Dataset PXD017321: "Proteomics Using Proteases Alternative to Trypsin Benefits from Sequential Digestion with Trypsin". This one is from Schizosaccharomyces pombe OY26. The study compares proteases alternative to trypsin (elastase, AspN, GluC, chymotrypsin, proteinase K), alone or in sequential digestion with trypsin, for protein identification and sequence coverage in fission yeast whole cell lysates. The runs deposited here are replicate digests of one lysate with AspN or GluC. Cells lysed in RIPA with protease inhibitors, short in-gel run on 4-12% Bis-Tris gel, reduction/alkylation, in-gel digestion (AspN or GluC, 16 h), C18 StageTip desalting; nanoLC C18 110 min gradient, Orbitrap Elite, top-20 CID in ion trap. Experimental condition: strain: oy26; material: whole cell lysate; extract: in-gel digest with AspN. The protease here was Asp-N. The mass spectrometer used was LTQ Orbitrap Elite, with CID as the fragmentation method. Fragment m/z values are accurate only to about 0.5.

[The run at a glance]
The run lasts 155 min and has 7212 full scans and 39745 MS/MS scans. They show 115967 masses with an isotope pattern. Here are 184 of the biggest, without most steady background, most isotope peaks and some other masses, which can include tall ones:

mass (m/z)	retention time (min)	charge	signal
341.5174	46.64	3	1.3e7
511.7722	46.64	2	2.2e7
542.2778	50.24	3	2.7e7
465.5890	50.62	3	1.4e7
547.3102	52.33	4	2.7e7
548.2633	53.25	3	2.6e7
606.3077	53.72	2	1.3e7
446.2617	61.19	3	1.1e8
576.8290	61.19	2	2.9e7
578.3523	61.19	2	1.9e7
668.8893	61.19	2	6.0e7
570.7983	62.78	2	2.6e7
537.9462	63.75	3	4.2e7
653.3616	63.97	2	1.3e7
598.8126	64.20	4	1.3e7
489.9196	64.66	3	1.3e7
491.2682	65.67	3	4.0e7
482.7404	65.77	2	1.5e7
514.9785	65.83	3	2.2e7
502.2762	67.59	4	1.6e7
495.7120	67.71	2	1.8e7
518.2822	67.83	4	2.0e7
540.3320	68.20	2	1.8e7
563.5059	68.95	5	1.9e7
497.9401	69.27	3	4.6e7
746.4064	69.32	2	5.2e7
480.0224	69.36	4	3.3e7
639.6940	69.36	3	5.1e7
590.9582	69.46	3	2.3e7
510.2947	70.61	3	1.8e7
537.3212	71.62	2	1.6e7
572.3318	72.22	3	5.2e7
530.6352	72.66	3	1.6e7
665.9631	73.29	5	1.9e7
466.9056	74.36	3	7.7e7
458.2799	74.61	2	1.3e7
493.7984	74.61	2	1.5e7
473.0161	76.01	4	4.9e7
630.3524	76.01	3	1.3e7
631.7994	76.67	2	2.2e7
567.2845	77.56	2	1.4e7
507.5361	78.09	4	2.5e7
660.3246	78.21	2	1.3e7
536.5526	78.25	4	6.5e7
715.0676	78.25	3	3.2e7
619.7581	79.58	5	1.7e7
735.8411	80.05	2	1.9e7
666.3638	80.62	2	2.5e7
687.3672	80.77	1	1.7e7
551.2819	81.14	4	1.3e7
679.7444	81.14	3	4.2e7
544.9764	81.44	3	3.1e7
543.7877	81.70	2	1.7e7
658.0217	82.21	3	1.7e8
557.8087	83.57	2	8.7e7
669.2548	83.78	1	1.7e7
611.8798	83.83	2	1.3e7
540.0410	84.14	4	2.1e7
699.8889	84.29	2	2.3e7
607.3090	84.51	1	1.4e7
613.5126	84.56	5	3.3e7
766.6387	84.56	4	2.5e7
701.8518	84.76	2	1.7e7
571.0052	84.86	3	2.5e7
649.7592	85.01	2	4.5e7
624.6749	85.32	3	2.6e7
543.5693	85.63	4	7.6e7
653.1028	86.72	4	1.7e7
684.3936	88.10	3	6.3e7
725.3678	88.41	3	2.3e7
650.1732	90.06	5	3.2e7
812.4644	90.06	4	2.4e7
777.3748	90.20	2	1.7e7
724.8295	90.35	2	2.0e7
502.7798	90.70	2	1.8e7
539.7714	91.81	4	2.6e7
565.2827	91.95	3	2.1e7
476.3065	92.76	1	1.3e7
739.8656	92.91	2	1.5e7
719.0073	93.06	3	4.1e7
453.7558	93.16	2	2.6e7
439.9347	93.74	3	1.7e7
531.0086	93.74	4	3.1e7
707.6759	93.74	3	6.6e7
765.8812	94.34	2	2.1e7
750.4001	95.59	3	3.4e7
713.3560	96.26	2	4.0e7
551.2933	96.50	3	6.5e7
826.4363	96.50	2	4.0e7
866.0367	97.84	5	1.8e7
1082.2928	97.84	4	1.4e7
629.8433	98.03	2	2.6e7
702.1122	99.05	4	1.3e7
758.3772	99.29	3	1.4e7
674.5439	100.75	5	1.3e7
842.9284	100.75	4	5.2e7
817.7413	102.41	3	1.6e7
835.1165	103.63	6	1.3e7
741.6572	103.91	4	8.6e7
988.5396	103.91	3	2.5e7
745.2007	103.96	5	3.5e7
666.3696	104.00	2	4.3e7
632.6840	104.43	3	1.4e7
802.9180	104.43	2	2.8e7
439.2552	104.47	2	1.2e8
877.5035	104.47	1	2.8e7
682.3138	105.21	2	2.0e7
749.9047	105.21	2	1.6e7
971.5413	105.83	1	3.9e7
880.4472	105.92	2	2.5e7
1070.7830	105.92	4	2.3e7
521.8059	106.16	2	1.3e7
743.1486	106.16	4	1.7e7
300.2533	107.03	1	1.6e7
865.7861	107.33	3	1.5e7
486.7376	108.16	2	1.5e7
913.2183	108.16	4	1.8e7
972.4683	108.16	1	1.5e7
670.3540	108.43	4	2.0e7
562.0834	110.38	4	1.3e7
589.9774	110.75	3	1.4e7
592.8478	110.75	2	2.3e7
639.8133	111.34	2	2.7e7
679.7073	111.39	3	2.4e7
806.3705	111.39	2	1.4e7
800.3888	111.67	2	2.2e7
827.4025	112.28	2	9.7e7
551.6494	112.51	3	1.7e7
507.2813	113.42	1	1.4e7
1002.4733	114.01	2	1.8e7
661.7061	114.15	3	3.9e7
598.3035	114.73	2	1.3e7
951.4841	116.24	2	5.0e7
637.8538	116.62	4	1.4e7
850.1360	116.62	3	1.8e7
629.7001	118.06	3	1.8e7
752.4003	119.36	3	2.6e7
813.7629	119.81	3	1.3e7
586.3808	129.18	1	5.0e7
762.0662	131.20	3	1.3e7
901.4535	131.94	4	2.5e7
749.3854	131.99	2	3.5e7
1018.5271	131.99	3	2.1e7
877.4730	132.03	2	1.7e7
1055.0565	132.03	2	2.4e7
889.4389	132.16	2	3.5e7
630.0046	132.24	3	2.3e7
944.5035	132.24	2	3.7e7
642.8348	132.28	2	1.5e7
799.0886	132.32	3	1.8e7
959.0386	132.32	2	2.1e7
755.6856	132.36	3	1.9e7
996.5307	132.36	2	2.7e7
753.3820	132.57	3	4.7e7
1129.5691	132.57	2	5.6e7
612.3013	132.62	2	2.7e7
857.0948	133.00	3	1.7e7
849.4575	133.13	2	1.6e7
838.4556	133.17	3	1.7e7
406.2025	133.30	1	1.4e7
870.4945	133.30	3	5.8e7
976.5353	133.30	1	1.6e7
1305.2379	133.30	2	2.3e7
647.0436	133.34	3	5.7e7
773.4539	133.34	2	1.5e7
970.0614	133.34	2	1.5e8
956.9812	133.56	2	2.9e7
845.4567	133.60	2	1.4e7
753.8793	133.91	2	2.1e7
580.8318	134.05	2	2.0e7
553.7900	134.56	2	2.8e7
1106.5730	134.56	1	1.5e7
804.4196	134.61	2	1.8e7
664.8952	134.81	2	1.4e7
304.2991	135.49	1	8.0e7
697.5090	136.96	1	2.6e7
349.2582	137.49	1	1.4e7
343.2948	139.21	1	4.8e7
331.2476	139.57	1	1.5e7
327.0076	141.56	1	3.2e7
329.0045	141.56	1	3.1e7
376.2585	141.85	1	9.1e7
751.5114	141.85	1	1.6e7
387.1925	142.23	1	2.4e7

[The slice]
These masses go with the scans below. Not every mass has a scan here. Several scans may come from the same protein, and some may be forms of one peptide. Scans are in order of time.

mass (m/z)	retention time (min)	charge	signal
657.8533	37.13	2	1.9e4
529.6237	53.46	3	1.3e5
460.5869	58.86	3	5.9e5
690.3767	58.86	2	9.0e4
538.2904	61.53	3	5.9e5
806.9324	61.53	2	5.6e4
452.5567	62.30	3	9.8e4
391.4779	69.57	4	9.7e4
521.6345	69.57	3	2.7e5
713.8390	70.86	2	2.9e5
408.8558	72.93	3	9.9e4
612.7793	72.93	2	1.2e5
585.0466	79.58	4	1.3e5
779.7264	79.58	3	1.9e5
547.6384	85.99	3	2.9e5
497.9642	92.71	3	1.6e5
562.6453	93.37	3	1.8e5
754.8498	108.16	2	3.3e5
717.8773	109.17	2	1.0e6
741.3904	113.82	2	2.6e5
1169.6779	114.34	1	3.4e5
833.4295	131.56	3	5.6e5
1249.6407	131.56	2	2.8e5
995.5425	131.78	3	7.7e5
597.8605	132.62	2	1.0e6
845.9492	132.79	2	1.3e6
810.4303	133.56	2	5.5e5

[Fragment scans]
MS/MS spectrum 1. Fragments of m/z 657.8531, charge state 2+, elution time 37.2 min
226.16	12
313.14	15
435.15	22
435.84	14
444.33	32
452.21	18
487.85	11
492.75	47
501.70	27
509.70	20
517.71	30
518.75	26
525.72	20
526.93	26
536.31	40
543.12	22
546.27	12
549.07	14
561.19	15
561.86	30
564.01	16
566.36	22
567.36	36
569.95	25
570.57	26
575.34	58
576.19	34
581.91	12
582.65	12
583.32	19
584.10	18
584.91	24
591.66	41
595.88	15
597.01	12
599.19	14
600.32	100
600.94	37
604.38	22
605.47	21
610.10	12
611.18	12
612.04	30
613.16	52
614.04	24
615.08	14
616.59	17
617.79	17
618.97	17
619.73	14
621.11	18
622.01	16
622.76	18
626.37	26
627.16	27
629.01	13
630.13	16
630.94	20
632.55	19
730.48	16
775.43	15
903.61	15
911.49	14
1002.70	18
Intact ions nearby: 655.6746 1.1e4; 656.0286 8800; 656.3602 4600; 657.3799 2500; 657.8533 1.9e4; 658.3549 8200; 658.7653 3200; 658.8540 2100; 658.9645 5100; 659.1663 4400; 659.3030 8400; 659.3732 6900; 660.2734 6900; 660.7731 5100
Peak labels:
y2: 313.14
y7: 911.49
y8^2: 536.31
y9^2: 600.32
b6: 775.43
b7: 903.61
b8: 1002.70
b9^2: 575.34
b2-H2O: 226.16
Best hit: DKC(+57.02)SRKKVFF
Certainty: firm
Lower-ranked matches: none found
From: DYRK-family kinase pom1 (pom1, Q09690)

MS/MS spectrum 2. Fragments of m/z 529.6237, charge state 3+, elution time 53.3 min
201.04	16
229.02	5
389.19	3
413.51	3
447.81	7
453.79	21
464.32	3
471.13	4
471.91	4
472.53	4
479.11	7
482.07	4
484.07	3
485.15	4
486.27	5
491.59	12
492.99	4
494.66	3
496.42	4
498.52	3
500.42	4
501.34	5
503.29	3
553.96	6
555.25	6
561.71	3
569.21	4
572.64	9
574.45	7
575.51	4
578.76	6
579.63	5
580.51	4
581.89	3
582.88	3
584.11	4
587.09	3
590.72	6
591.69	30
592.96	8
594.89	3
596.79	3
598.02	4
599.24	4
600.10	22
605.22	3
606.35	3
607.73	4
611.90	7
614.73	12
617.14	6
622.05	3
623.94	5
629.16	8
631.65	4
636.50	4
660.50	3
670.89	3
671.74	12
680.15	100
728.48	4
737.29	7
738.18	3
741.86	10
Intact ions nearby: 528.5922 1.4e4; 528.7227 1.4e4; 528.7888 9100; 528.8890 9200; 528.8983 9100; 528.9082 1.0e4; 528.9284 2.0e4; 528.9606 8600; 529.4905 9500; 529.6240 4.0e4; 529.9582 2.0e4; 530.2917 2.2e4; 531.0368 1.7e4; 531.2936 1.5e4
Peak labels: no assignments
Best hit: no reliable match

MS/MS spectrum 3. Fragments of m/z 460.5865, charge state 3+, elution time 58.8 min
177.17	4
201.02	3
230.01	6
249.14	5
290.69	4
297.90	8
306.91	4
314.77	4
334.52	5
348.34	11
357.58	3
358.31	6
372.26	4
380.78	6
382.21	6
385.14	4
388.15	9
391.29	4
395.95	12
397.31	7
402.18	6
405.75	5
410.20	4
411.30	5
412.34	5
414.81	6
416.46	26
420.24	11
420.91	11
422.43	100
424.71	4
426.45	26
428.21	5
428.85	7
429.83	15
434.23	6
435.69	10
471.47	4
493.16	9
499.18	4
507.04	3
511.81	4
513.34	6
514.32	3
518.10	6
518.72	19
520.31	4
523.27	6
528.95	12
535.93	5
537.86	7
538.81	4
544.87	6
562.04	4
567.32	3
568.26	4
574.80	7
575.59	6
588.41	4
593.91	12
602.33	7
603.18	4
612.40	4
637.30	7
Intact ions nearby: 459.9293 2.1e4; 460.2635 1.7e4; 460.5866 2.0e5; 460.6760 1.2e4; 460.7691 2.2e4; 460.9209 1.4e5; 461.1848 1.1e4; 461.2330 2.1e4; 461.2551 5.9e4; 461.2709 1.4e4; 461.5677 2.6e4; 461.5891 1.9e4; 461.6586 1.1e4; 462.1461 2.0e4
Peak labels:
y2: 177.17
y5: 523.27
y6: 637.30
y11^3: 422.43
b4: 513.34
b5: 612.40
b9^2: 528.95
b11^3: 435.69
b7-H2O^2: 420.24
Best hit: DLRKVMNAKFTG
Certainty: firm
Lower-ranked matches: none found
From: Mannan polymerase II complex anp1 subunit (anp1, O74745)

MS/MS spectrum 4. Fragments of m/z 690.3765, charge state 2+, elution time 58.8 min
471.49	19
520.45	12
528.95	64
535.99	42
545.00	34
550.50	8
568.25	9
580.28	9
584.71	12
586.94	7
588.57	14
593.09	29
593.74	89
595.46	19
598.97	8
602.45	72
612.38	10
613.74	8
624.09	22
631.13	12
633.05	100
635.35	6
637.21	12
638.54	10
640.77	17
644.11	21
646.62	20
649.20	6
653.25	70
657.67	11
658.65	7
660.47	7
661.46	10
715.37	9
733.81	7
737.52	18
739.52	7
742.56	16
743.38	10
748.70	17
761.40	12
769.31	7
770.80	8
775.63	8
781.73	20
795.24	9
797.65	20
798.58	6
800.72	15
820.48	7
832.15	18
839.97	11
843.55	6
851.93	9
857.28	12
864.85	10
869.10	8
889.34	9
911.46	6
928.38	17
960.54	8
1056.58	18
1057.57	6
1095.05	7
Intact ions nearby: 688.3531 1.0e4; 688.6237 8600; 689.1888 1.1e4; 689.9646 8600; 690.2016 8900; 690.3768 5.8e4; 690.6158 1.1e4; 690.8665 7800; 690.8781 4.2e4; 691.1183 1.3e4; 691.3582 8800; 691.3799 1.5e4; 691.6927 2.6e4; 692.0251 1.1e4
Same neutral mass as scan 3, in a different charge state and at about the same time. Shared peaks include scan 3's b5, b9^2 and y6.
Peak labels:
y6: 637.21
y11^2: 633.05
b5: 612.38
b7: 857.28
b8: 928.38
b9: 1056.58
b9^2: 528.95
b10^2: 602.45
b11^2: 653.25
b5-NH3: 595.46
b8-NH3: 911.46
b9 M+1: 1057.57
Best hit: DLRKVMNAKFTG
Certainty: firm
Lower-ranked matches: none found
From: Mannan polymerase II complex anp1 subunit (anp1, O74745)

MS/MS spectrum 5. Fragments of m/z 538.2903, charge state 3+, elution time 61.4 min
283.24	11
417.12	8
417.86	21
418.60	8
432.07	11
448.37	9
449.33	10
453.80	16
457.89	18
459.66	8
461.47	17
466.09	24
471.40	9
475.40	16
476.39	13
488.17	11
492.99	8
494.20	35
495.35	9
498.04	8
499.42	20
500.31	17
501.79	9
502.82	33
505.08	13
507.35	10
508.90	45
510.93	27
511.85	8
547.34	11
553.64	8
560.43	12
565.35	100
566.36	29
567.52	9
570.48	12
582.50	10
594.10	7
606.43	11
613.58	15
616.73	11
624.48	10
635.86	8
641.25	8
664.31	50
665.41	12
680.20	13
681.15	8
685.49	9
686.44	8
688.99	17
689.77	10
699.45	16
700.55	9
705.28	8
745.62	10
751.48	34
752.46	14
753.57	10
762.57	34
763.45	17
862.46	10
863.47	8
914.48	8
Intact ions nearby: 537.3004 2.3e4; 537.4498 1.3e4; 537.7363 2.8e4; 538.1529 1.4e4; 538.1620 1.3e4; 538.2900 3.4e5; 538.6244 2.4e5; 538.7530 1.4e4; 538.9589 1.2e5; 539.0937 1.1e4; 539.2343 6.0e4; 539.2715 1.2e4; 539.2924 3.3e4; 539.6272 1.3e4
Peak labels:
y4: 494.20
y5: 565.35
y6: 664.31
y7: 751.48
y8: 914.48
y8^2: 457.89
y12^2: 685.49
b4: 471.40
b5: 570.48
b6: 699.45
b7: 862.46
b7^2: 432.07
b8^2: 475.40
b10^2: 560.43
b11^2: 624.48
b12^2: 688.99
b12^3: 459.66
b13^2: 762.57
b13^3: 508.90
y5-H2O: 547.34
y4 M+1: 495.35
y5 M+1: 566.36
y6 M+1: 665.41
b6 M+1: 700.55
y7 M+1: 752.46
Best hit: DKKVVEYSVAKEFA
Certainty: firm
Lower-ranked matches: none found
From: GTP-binding protein ypt1 (ypt1, P11620)

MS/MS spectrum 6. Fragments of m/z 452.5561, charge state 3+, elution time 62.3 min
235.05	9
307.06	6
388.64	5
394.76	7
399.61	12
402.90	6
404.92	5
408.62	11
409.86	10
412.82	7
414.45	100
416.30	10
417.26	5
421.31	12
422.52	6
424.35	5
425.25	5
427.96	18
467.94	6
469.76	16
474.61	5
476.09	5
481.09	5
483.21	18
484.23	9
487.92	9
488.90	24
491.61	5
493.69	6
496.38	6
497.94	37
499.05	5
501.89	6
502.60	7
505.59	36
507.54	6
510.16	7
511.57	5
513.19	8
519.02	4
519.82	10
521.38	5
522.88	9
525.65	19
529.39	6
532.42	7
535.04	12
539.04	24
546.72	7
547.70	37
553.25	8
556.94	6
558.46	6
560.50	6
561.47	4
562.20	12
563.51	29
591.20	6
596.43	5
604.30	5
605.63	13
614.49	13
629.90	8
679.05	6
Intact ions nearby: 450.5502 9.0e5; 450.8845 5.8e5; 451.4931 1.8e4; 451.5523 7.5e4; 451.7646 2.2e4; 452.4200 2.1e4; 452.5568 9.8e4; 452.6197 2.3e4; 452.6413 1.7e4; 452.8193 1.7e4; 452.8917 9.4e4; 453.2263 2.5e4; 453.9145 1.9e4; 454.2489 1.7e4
Peak labels:
y2: 307.06
y4: 591.20
y7^2: 483.21
y8^2: 547.70
y9^3: 414.45
b8^2: 525.65
b9^2: 605.63
Best hit: DFKFVKFHC(+57.02)Q
Certainty: fair
Lower-ranked matches: none found
From: UDP-glucose:glycoprotein glucosyltransferase (gpt1, Q09140), if the peptide is right

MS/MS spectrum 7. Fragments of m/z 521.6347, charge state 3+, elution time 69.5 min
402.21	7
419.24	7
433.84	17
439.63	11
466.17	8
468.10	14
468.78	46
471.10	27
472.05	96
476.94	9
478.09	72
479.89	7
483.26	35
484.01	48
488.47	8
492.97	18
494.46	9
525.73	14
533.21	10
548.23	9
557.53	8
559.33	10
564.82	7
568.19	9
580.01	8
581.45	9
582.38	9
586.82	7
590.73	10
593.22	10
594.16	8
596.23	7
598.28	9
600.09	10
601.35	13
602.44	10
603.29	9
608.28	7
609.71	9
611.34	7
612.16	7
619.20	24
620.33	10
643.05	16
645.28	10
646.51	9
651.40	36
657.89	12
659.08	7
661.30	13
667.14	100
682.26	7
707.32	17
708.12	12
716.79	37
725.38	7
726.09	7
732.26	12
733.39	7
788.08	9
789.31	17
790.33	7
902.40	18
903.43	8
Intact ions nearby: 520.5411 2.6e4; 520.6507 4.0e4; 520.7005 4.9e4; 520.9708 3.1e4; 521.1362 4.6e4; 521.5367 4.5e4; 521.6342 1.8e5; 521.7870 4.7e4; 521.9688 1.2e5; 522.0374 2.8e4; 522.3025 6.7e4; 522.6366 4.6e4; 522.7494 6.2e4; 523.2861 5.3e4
Peak labels:
y5: 533.21
y6: 661.30
y13^3: 483.26
b3: 419.24
b4: 548.23
b5: 619.20
b6: 732.26
b7: 789.31
b8: 902.40
b10^2: 559.33
b12^2: 667.14
b13^2: 716.79
b13^3: 478.09
b5 M+1: 620.33
b6 M+1: 733.39
b7 M+1: 790.33
b8 M+1: 903.43
Best hit: DRFEALGIKSSKVL
Certainty: firm
Lower-ranked matches: none found
From: UDP-glucose:glycoprotein glucosyltransferase (gpt1, Q09140)

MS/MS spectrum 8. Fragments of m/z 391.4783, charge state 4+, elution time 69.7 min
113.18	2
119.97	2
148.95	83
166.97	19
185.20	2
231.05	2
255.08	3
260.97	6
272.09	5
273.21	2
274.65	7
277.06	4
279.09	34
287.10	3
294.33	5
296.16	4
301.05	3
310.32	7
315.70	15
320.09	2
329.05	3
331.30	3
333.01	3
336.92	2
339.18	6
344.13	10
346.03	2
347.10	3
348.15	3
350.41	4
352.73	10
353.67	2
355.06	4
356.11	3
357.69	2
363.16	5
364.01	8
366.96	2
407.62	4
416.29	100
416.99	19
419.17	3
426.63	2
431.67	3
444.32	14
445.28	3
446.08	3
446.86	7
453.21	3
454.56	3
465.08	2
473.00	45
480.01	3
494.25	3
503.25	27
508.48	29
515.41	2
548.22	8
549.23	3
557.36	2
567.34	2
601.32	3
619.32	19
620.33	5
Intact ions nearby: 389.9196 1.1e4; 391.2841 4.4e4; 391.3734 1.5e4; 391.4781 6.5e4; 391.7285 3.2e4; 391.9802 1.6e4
The same neutral mass as scan 7, in a different charge state and at about the same time. The peaks in common include scan 7's b3, b4 and b5.
Peak labels:
y2: 231.05
y8^2: 416.29
y9^2: 473.00
y9^3: 315.70
y10^2: 508.48
b2: 272.09
b3: 419.17
b4: 548.22
b5: 619.32
b9^3: 344.13
immonium F: 119.97
b4 M+1: 549.23
b5 M+1: 620.33
Best hit: DRFEALGIKSSKVL
Certainty: firm
Lower-ranked matches: none found
From: UDP-glucose:glycoprotein glucosyltransferase (gpt1, Q09140)

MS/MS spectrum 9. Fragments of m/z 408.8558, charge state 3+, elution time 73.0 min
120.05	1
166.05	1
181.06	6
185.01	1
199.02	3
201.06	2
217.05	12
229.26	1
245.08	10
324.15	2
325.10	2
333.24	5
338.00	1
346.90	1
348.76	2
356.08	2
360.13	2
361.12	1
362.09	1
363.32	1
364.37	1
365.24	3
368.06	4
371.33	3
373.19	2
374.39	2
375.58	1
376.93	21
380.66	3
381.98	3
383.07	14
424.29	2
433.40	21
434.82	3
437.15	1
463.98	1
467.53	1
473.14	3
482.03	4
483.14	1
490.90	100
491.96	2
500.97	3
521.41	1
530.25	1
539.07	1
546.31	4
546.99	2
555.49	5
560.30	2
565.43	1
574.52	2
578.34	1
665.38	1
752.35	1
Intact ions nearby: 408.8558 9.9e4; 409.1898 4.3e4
Peak labels:
y5^2: 333.24
y6^2: 376.93
y7^2: 433.40
y8^2: 490.90
y9^2: 555.49
b2: 245.08
b3: 360.13
b4: 473.14
y9-H2O^2: 546.31
a2: 217.05
Best hit: DEDLSSHKFF
Certainty: firm
Lower-ranked matches: none found
From: UDP-glucose:glycoprotein glucosyltransferase (gpt1, Q09140)

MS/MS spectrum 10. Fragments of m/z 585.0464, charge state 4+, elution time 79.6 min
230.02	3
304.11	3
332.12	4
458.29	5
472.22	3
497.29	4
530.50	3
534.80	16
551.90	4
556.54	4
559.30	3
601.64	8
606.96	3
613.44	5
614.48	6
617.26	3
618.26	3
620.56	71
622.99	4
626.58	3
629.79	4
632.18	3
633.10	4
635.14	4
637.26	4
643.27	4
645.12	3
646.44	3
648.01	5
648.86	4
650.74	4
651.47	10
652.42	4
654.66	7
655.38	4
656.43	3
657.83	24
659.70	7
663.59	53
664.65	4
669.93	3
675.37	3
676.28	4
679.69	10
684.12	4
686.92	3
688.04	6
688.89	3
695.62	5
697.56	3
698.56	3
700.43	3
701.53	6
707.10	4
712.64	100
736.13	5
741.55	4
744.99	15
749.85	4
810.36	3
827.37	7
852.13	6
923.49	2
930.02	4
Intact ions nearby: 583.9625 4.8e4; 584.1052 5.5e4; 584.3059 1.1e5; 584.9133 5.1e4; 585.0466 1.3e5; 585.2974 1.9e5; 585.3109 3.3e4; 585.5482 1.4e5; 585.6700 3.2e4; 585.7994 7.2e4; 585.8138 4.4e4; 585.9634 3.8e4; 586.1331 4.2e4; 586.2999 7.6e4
Peak labels:
y13^2: 744.99
y14^3: 534.80
y17^3: 620.56
y18^3: 663.59
y19^3: 712.64
b6: 635.14
y12-NH3^2: 679.69
y18-NH3^3 or y18-H2O^3: 657.83
Best hit: DSFEGVTLNPVMRRKPGFESA
Certainty: firm
Lower-ranked matches: none found
From: UDP-glucose:glycoprotein glucosyltransferase (gpt1, Q09140)

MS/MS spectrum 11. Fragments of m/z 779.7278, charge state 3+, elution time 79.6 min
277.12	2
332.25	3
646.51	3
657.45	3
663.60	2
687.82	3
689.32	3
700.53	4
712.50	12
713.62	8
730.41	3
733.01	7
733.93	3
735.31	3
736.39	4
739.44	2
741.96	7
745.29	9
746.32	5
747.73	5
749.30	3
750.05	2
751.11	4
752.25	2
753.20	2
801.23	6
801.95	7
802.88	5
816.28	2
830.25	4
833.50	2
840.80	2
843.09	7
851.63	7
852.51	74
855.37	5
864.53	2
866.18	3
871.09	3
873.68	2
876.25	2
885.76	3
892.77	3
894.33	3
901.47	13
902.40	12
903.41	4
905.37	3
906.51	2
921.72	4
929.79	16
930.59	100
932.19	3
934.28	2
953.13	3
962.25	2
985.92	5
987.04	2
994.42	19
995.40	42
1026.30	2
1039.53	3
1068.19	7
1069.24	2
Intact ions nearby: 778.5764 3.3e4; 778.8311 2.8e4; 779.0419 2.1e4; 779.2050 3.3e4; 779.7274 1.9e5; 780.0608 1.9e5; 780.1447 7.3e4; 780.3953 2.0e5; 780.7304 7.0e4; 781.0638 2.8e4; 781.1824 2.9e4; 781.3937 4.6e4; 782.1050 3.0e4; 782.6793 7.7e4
Peak labels:
y7: 735.31
y13^2: 745.29
y16^2: 901.47
y17^2: 929.79
y18^2: 994.42
y19^2: 1068.19
y19^3: 712.50
Best hit: DSFEGVTLNPVMRRKPGFESA
Certainty: firm
Lower-ranked matches: none found
From: UDP-glucose:glycoprotein glucosyltransferase (gpt1, Q09140)

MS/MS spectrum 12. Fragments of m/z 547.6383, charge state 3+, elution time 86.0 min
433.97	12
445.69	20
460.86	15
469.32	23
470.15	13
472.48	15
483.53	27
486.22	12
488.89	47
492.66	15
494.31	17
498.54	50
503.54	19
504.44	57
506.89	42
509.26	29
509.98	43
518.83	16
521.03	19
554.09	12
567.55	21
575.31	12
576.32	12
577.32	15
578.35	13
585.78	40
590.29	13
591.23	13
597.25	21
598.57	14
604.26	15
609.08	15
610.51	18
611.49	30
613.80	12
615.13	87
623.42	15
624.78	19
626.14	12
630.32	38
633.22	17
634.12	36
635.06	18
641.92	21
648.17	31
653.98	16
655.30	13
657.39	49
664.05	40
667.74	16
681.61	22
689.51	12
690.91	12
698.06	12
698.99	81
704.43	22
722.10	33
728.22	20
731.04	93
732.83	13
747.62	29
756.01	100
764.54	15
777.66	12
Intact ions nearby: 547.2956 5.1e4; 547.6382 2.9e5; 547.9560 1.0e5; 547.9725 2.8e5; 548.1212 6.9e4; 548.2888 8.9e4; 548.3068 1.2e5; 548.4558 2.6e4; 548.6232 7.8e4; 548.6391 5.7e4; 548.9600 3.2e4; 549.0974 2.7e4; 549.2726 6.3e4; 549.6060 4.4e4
Peak labels:
y7^2: 433.97
y8^2: 469.32
y11^2: 664.05
y12^2: 728.22
b5: 575.31
b6: 704.43
b9^2: 521.03
b10^2: 577.32
b11^2: 634.12
Best hit: DAKFLEAHKILENL
Certainty: good
Lower-ranked matches: none found
From: Peroxisomal membrane protein pex14 (pex14, O60065)

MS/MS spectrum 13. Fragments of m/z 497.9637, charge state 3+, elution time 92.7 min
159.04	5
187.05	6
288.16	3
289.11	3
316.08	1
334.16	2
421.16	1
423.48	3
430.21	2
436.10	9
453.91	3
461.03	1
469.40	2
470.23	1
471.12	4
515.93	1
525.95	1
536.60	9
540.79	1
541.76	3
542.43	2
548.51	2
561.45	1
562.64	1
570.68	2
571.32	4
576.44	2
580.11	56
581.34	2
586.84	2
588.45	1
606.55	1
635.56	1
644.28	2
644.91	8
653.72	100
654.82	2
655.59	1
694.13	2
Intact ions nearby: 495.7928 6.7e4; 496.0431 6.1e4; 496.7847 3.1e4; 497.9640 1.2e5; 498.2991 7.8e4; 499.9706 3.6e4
Peak labels:
y7^2: 423.48
y9^2: 536.60
y10^2: 580.11
y11^2: 653.72
y11^3: 436.10
b2: 187.05
b3: 334.16
a2: 159.04
Best hit: DAFSILSLIKKEK
Certainty: good
Lower-ranked matches: none found
From: UDP-glucose:glycoprotein glucosyltransferase (gpt1, Q09140)

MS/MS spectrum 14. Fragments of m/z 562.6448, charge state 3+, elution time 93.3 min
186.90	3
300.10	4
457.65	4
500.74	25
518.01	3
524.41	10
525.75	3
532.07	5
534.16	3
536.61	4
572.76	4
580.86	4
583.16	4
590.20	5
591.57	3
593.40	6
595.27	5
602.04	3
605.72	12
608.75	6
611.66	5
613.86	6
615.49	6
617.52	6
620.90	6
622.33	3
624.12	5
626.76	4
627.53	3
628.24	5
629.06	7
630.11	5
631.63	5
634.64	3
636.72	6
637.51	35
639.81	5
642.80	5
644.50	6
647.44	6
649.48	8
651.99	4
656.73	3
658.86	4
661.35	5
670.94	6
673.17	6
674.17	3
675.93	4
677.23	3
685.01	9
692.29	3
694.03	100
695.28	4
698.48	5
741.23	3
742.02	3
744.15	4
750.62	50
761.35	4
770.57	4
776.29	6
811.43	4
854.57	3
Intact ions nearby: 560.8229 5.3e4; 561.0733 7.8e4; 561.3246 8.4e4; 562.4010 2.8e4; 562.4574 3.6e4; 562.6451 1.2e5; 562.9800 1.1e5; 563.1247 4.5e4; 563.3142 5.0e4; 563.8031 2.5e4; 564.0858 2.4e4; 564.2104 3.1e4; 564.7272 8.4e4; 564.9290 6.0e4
Peak labels:
y5: 647.44
y10^2: 637.51
y11^2: 694.03
y12^2: 750.62
y12^3: 500.74
b3: 300.10
b6: 698.48
b7: 811.43
y11-H2O^2: 685.01
y13^3 or b5-H2O: 524.41
Best hit: DAILERIVEHYSLK
Certainty: firm
Lower-ranked matches: none found
From: E3 ubiquitin-protein ligase ptr1 (ptr1, O13834)

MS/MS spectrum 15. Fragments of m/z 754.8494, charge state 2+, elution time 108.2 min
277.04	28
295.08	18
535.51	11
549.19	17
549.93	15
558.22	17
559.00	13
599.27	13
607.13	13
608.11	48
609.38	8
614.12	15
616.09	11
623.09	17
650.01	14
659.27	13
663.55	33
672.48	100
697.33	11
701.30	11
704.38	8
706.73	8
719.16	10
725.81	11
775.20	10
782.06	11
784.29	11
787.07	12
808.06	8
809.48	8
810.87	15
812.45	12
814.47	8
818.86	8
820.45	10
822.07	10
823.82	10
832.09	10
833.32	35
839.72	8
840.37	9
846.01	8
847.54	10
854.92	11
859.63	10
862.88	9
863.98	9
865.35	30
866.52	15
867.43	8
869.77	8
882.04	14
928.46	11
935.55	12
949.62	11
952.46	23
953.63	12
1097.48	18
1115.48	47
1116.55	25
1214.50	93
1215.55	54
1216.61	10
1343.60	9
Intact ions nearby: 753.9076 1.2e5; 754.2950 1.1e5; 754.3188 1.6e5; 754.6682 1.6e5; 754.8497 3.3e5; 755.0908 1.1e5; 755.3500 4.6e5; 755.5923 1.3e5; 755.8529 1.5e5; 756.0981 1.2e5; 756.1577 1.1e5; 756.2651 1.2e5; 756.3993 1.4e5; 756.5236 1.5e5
Peak labels:
y2: 295.08
y12^2: 697.33
b8: 865.35
b9: 952.46
b10: 1115.48
b11: 1214.50
b11^2: 608.11
b12: 1343.60
b12^2: 672.48
y2-H2O: 277.04
b10-H2O: 1097.48
b8 M+1: 866.52
b9 M+1: 953.63
b10 M+1: 1116.55
b11 M+1: 1215.55
Best hit: DALGHLEESYVEF
Certainty: firm
Lower-ranked matches: none found
From: UDP-glucose:glycoprotein glucosyltransferase (gpt1, Q09140)

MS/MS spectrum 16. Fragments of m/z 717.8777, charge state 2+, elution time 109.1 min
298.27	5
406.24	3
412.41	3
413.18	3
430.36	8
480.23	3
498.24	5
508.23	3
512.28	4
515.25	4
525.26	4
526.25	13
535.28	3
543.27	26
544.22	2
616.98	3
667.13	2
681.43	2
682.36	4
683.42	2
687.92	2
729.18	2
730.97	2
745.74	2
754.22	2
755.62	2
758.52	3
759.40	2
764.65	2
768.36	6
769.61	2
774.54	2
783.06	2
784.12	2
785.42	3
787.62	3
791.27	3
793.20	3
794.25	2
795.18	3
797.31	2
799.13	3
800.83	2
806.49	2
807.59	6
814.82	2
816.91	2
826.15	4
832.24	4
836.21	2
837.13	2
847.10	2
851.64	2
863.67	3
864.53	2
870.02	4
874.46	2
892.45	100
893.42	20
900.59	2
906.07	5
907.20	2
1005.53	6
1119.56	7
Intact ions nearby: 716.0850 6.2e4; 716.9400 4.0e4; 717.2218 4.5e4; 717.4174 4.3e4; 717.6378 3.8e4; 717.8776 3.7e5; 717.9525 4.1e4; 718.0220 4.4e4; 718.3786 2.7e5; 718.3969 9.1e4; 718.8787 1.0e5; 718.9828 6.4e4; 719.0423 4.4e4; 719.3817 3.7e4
Peak labels:
y4: 406.24
y5: 535.28
y8: 892.45
y9: 1005.53
y10: 1119.56
b4: 430.36
b5: 543.27
b8: 900.59
y8-H2O: 874.46
b4-NH3: 413.18
b5-H2O: 525.26
b5-NH3: 526.25
a5: 515.25
b5 M+1: 544.22
y8 M+1: 893.42
Best hit: DSLNIPFLETSAK
Certainty: firm
Lower-ranked matches: none found
From: GTP-binding protein ypt1 (ypt1, P11620)

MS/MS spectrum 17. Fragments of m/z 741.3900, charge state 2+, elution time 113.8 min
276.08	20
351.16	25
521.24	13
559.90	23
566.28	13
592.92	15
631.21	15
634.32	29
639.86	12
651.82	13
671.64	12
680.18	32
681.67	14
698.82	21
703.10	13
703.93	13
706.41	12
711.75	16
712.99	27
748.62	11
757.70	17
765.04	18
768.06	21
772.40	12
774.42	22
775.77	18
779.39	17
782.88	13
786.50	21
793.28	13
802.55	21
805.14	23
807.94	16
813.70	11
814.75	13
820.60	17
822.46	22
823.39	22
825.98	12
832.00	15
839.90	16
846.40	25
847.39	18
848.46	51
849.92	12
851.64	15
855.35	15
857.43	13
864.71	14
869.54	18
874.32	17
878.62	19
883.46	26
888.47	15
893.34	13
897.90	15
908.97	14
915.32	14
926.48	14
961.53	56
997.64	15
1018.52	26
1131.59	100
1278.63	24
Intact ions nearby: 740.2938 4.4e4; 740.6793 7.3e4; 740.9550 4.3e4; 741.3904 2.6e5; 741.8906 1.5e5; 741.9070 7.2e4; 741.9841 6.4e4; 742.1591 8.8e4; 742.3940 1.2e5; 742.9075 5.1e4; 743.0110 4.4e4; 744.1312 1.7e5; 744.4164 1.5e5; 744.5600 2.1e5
Peak labels:
y3: 351.16
y5: 521.24
y6: 634.32
y8: 820.60
b7: 848.46
b8: 961.53
b9: 1018.52
b10: 1131.59
b11: 1278.63
Best hit: DLYRNSVLGIFQG
Certainty: firm
Lower-ranked matches: none found
From: E3 ubiquitin-protein ligase ptr1 (ptr1, O13834)

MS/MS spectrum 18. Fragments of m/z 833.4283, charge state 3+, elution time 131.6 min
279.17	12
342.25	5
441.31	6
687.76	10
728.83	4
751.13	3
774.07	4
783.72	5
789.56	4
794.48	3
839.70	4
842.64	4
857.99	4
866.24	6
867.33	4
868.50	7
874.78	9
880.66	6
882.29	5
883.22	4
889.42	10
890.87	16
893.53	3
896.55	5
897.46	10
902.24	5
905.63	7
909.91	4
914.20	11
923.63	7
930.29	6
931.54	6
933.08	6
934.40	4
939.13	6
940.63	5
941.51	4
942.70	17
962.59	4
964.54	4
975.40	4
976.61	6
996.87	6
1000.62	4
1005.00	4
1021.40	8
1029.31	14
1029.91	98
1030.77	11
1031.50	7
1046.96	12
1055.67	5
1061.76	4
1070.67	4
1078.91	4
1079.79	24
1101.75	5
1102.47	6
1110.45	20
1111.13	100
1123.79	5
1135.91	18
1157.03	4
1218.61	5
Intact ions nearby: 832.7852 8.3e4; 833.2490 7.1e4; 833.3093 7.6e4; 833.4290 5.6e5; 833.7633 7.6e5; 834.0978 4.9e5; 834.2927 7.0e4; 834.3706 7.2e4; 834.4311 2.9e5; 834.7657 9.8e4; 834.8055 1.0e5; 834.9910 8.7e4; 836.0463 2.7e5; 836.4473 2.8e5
Peak labels:
y2: 279.17
y10: 1218.61
y14^2: 874.78
y17^2: 1029.91
y19^2: 1135.91
b3: 342.25
b4: 441.31
b9: 1070.67
b18^2: 1046.96
b19^2: 1110.45
b8-NH3: 897.46
Best hit: DIIVPNVYRPLPDWLGNEQPY
Certainty: firm
Lower-ranked matches: none found
From: Mannan polymerase II complex anp1 subunit (anp1, O74745)

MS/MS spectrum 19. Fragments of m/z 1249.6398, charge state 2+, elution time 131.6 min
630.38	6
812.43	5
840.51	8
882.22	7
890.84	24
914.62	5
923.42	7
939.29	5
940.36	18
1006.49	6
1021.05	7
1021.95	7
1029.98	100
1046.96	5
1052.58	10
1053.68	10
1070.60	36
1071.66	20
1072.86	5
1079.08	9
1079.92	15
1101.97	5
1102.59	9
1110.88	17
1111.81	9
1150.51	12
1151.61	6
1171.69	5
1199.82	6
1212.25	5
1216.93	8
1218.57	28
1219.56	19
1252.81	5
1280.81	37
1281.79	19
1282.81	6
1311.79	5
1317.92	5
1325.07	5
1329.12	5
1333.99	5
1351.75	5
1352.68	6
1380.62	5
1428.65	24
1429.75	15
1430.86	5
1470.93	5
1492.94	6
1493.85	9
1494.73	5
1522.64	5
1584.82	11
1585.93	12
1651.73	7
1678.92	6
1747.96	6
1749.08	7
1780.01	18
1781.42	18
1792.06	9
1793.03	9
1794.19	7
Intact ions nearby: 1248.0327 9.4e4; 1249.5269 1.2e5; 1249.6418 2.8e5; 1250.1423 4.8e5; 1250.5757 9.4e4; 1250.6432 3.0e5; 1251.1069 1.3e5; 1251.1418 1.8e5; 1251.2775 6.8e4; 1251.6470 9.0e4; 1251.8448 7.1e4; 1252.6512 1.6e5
The same neutral mass as scan 18, in a different charge state and at about the same time. Recurring here: scan 18's b9, b19^2, y10 and y17^2.
Peak labels:
y8: 1006.49
y10: 1218.57
y12: 1428.65
y13: 1584.82
y14: 1747.96
y17^2: 1029.98
y18^2: 1079.08
b8: 914.62
b9: 1070.60
b11: 1280.81
b13: 1492.94
b14: 1678.92
b15: 1792.06
b19^2: 1110.88
b9-H2O: 1052.58
a11: 1252.81
b9 M+1: 1071.66
y10 M+1: 1219.56
b11 M+1: 1281.79
y12 M+1: 1429.75
y13 M+1: 1585.93
y14 M+1: 1749.08
b15 M+1: 1793.03
Best hit: DIIVPNVYRPLPDWLGNEQPY
Certainty: firm
Lower-ranked matches: none found
From: Mannan polymerase II complex anp1 subunit (anp1, O74745)

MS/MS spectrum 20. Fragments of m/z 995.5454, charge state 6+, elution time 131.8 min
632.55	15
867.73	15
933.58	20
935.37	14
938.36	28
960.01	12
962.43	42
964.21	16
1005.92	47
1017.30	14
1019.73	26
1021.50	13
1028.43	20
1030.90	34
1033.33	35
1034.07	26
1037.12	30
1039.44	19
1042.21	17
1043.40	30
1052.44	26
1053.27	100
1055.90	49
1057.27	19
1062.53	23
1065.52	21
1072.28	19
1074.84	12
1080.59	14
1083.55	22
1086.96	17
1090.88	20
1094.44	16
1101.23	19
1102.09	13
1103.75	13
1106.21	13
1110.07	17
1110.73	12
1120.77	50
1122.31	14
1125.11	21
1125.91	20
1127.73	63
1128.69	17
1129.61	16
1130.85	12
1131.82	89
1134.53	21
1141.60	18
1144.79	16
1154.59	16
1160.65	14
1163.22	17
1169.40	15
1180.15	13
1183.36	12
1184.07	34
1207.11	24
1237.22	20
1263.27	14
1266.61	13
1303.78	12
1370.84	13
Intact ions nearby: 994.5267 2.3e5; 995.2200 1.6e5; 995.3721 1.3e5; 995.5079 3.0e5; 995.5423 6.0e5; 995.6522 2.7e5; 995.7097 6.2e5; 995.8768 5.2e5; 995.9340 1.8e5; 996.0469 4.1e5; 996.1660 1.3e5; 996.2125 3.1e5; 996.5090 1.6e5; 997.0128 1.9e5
Peak labels: no assignments
Best hit: no confident match

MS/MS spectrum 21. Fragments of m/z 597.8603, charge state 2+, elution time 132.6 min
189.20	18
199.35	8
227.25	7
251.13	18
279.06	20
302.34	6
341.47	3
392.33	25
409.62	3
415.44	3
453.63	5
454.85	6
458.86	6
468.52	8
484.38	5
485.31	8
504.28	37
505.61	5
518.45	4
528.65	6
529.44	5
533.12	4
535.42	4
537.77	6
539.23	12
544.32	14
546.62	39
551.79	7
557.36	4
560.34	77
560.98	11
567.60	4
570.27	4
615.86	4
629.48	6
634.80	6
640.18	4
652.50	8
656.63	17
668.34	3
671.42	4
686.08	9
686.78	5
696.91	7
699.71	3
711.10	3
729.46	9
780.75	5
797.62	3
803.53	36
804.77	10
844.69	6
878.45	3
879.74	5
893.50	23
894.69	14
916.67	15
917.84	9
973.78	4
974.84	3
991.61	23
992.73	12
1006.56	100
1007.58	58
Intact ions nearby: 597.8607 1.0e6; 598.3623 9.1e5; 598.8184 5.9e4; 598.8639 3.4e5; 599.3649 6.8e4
Peak labels:
y2: 189.20
y3: 302.34
y6: 656.63
y7: 803.53
y8: 916.67
y8^2: 458.86
b2: 279.06
b3: 392.33
b4: 539.23
b7: 893.50
b8: 1006.56
b8^2: 504.28
b9^2: 560.34
a2: 251.13
b7 M+1: 894.69
y8 M+1: 917.84
b8 M+1: 1007.58
Best hit: DYLFKLLLIG
Certainty: firm
Lower-ranked matches: none found
From: GTP-binding protein ypt1 (ypt1, P11620)

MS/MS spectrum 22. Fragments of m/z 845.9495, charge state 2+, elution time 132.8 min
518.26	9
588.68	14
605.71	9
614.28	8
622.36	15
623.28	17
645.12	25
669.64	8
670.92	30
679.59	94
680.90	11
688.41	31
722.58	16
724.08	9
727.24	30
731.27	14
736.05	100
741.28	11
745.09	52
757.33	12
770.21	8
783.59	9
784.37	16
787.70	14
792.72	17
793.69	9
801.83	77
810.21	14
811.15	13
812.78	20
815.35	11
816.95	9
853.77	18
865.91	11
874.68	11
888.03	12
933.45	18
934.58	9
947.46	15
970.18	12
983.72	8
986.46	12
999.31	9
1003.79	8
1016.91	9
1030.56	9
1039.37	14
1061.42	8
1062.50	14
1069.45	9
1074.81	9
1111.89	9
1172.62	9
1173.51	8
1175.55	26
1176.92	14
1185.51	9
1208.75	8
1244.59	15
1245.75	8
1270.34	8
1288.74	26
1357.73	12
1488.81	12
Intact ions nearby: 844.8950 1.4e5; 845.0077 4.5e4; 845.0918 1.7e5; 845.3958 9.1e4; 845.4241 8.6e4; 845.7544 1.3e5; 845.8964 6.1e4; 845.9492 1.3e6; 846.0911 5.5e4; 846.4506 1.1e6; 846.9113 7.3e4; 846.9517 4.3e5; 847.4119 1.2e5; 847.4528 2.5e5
Peak labels:
b8: 933.45
b9: 1062.50
b10: 1175.55
b11: 1288.74
b12^2: 688.41
b13: 1488.81
b13^2: 745.09
b14^2: 801.83
b12-H2O: 1357.73
b8 M+1: 934.58
Best hit: DFNEKEGLEILSLLA
Certainty: good
Lower-ranked matches: none found
From: UDP-glucose:glycoprotein glucosyltransferase (gpt1, Q09140)

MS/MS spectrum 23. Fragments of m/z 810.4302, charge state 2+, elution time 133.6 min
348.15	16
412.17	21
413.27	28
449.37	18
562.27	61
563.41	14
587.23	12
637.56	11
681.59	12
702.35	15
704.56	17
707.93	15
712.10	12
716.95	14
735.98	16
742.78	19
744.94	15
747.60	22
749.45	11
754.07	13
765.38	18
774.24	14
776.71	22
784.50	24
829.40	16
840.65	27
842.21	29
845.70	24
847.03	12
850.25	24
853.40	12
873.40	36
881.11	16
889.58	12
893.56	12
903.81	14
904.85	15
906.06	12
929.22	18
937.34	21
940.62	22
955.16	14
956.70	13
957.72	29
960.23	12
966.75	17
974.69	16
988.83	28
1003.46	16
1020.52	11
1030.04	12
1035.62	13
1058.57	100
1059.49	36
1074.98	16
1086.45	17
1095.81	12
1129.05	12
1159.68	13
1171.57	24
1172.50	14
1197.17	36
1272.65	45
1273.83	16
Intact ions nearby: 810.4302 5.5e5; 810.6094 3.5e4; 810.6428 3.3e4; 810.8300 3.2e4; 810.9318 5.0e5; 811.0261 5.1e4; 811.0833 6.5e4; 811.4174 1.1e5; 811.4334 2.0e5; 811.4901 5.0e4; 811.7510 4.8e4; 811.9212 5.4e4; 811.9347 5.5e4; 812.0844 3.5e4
Peak labels:
y3: 348.15
y10: 1058.57
y11: 1171.57
b4: 449.37
b5: 562.27
b8: 873.40
b9: 974.69
b11: 1159.68
b12: 1272.65
b5 M+1: 563.41
y10 M+1: 1059.49
y11 M+1: 1172.50
b12 M+1: 1273.83
Best hit: DLGYIPTLTNAISEI
Certainty: good
Lower-ranked matches: none found
From: E3 ubiquitin-protein ligase ptr1 (ptr1, O13834)

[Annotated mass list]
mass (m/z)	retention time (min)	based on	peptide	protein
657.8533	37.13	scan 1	DKC(+57.02)SRKKVFF	pom1
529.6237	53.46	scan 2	unassigned	-
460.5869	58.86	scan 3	DLRKVMNAKFTG	anp1
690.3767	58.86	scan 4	DLRKVMNAKFTG	anp1
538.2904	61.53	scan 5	DKKVVEYSVAKEFA	ypt1
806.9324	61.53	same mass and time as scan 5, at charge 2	DKKVVEYSVAKEFA	ypt1
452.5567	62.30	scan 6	DFKFVKFHC(+57.02)Q (uncertain)	gpt1, if the peptide is right
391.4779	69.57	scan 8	DRFEALGIKSSKVL	gpt1
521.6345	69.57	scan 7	DRFEALGIKSSKVL	gpt1
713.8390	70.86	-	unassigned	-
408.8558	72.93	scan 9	DEDLSSHKFF	gpt1
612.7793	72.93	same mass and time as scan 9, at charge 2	DEDLSSHKFF	gpt1
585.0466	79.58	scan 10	DSFEGVTLNPVMRRKPGFESA	gpt1
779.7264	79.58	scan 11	DSFEGVTLNPVMRRKPGFESA	gpt1
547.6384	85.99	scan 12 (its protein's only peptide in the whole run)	DAKFLEAHKILENL	pex14 (rests on one peptide)
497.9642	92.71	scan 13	DAFSILSLIKKEK	gpt1
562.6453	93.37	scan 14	DAILERIVEHYSLK	ptr1
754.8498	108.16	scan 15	DALGHLEESYVEF	gpt1
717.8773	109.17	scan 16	DSLNIPFLETSAK	ypt1
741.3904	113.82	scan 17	DLYRNSVLGIFQG	ptr1
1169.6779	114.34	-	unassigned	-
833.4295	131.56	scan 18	DIIVPNVYRPLPDWLGNEQPY	anp1
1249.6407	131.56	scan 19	DIIVPNVYRPLPDWLGNEQPY	anp1
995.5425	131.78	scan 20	unassigned	-
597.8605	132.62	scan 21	DYLFKLLLIG	ypt1
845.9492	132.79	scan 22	DFNEKEGLEILSLLA	gpt1
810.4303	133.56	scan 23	DLGYIPTLTNAISEI	ptr1

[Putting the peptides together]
- Scans 3, 4, 18 and 19: 2 peptides of Mannan polymerase II complex anp1 subunit (anp1, O74745). These scans cover residues 81-92 and 241-261 of its 430 residues.
- Scans 5, 16 and 21: 3 peptides of GTP-binding protein ypt1 (ypt1, P11620). These scans cover residues 6-15 and 127-153 of its 203 residues.
- Scans 7, 8, 9, 10, 11, 13, 15 and 22: 6 peptides of UDP-glucose:glycoprotein glucosyltransferase (gpt1, Q09140). These scans cover residues 353-365, 369-382, 690-704, 954-966, 1105-1125 and 1129-1138 of its 1448 residues. Scan 6 may belong here too.
- Scans 14, 17 and 23: 3 peptides of E3 ubiquitin-protein ligase ptr1 (ptr1, O13834). These scans cover residues 67-80, 1755-1769 and 1835-1847 of its 3227 residues.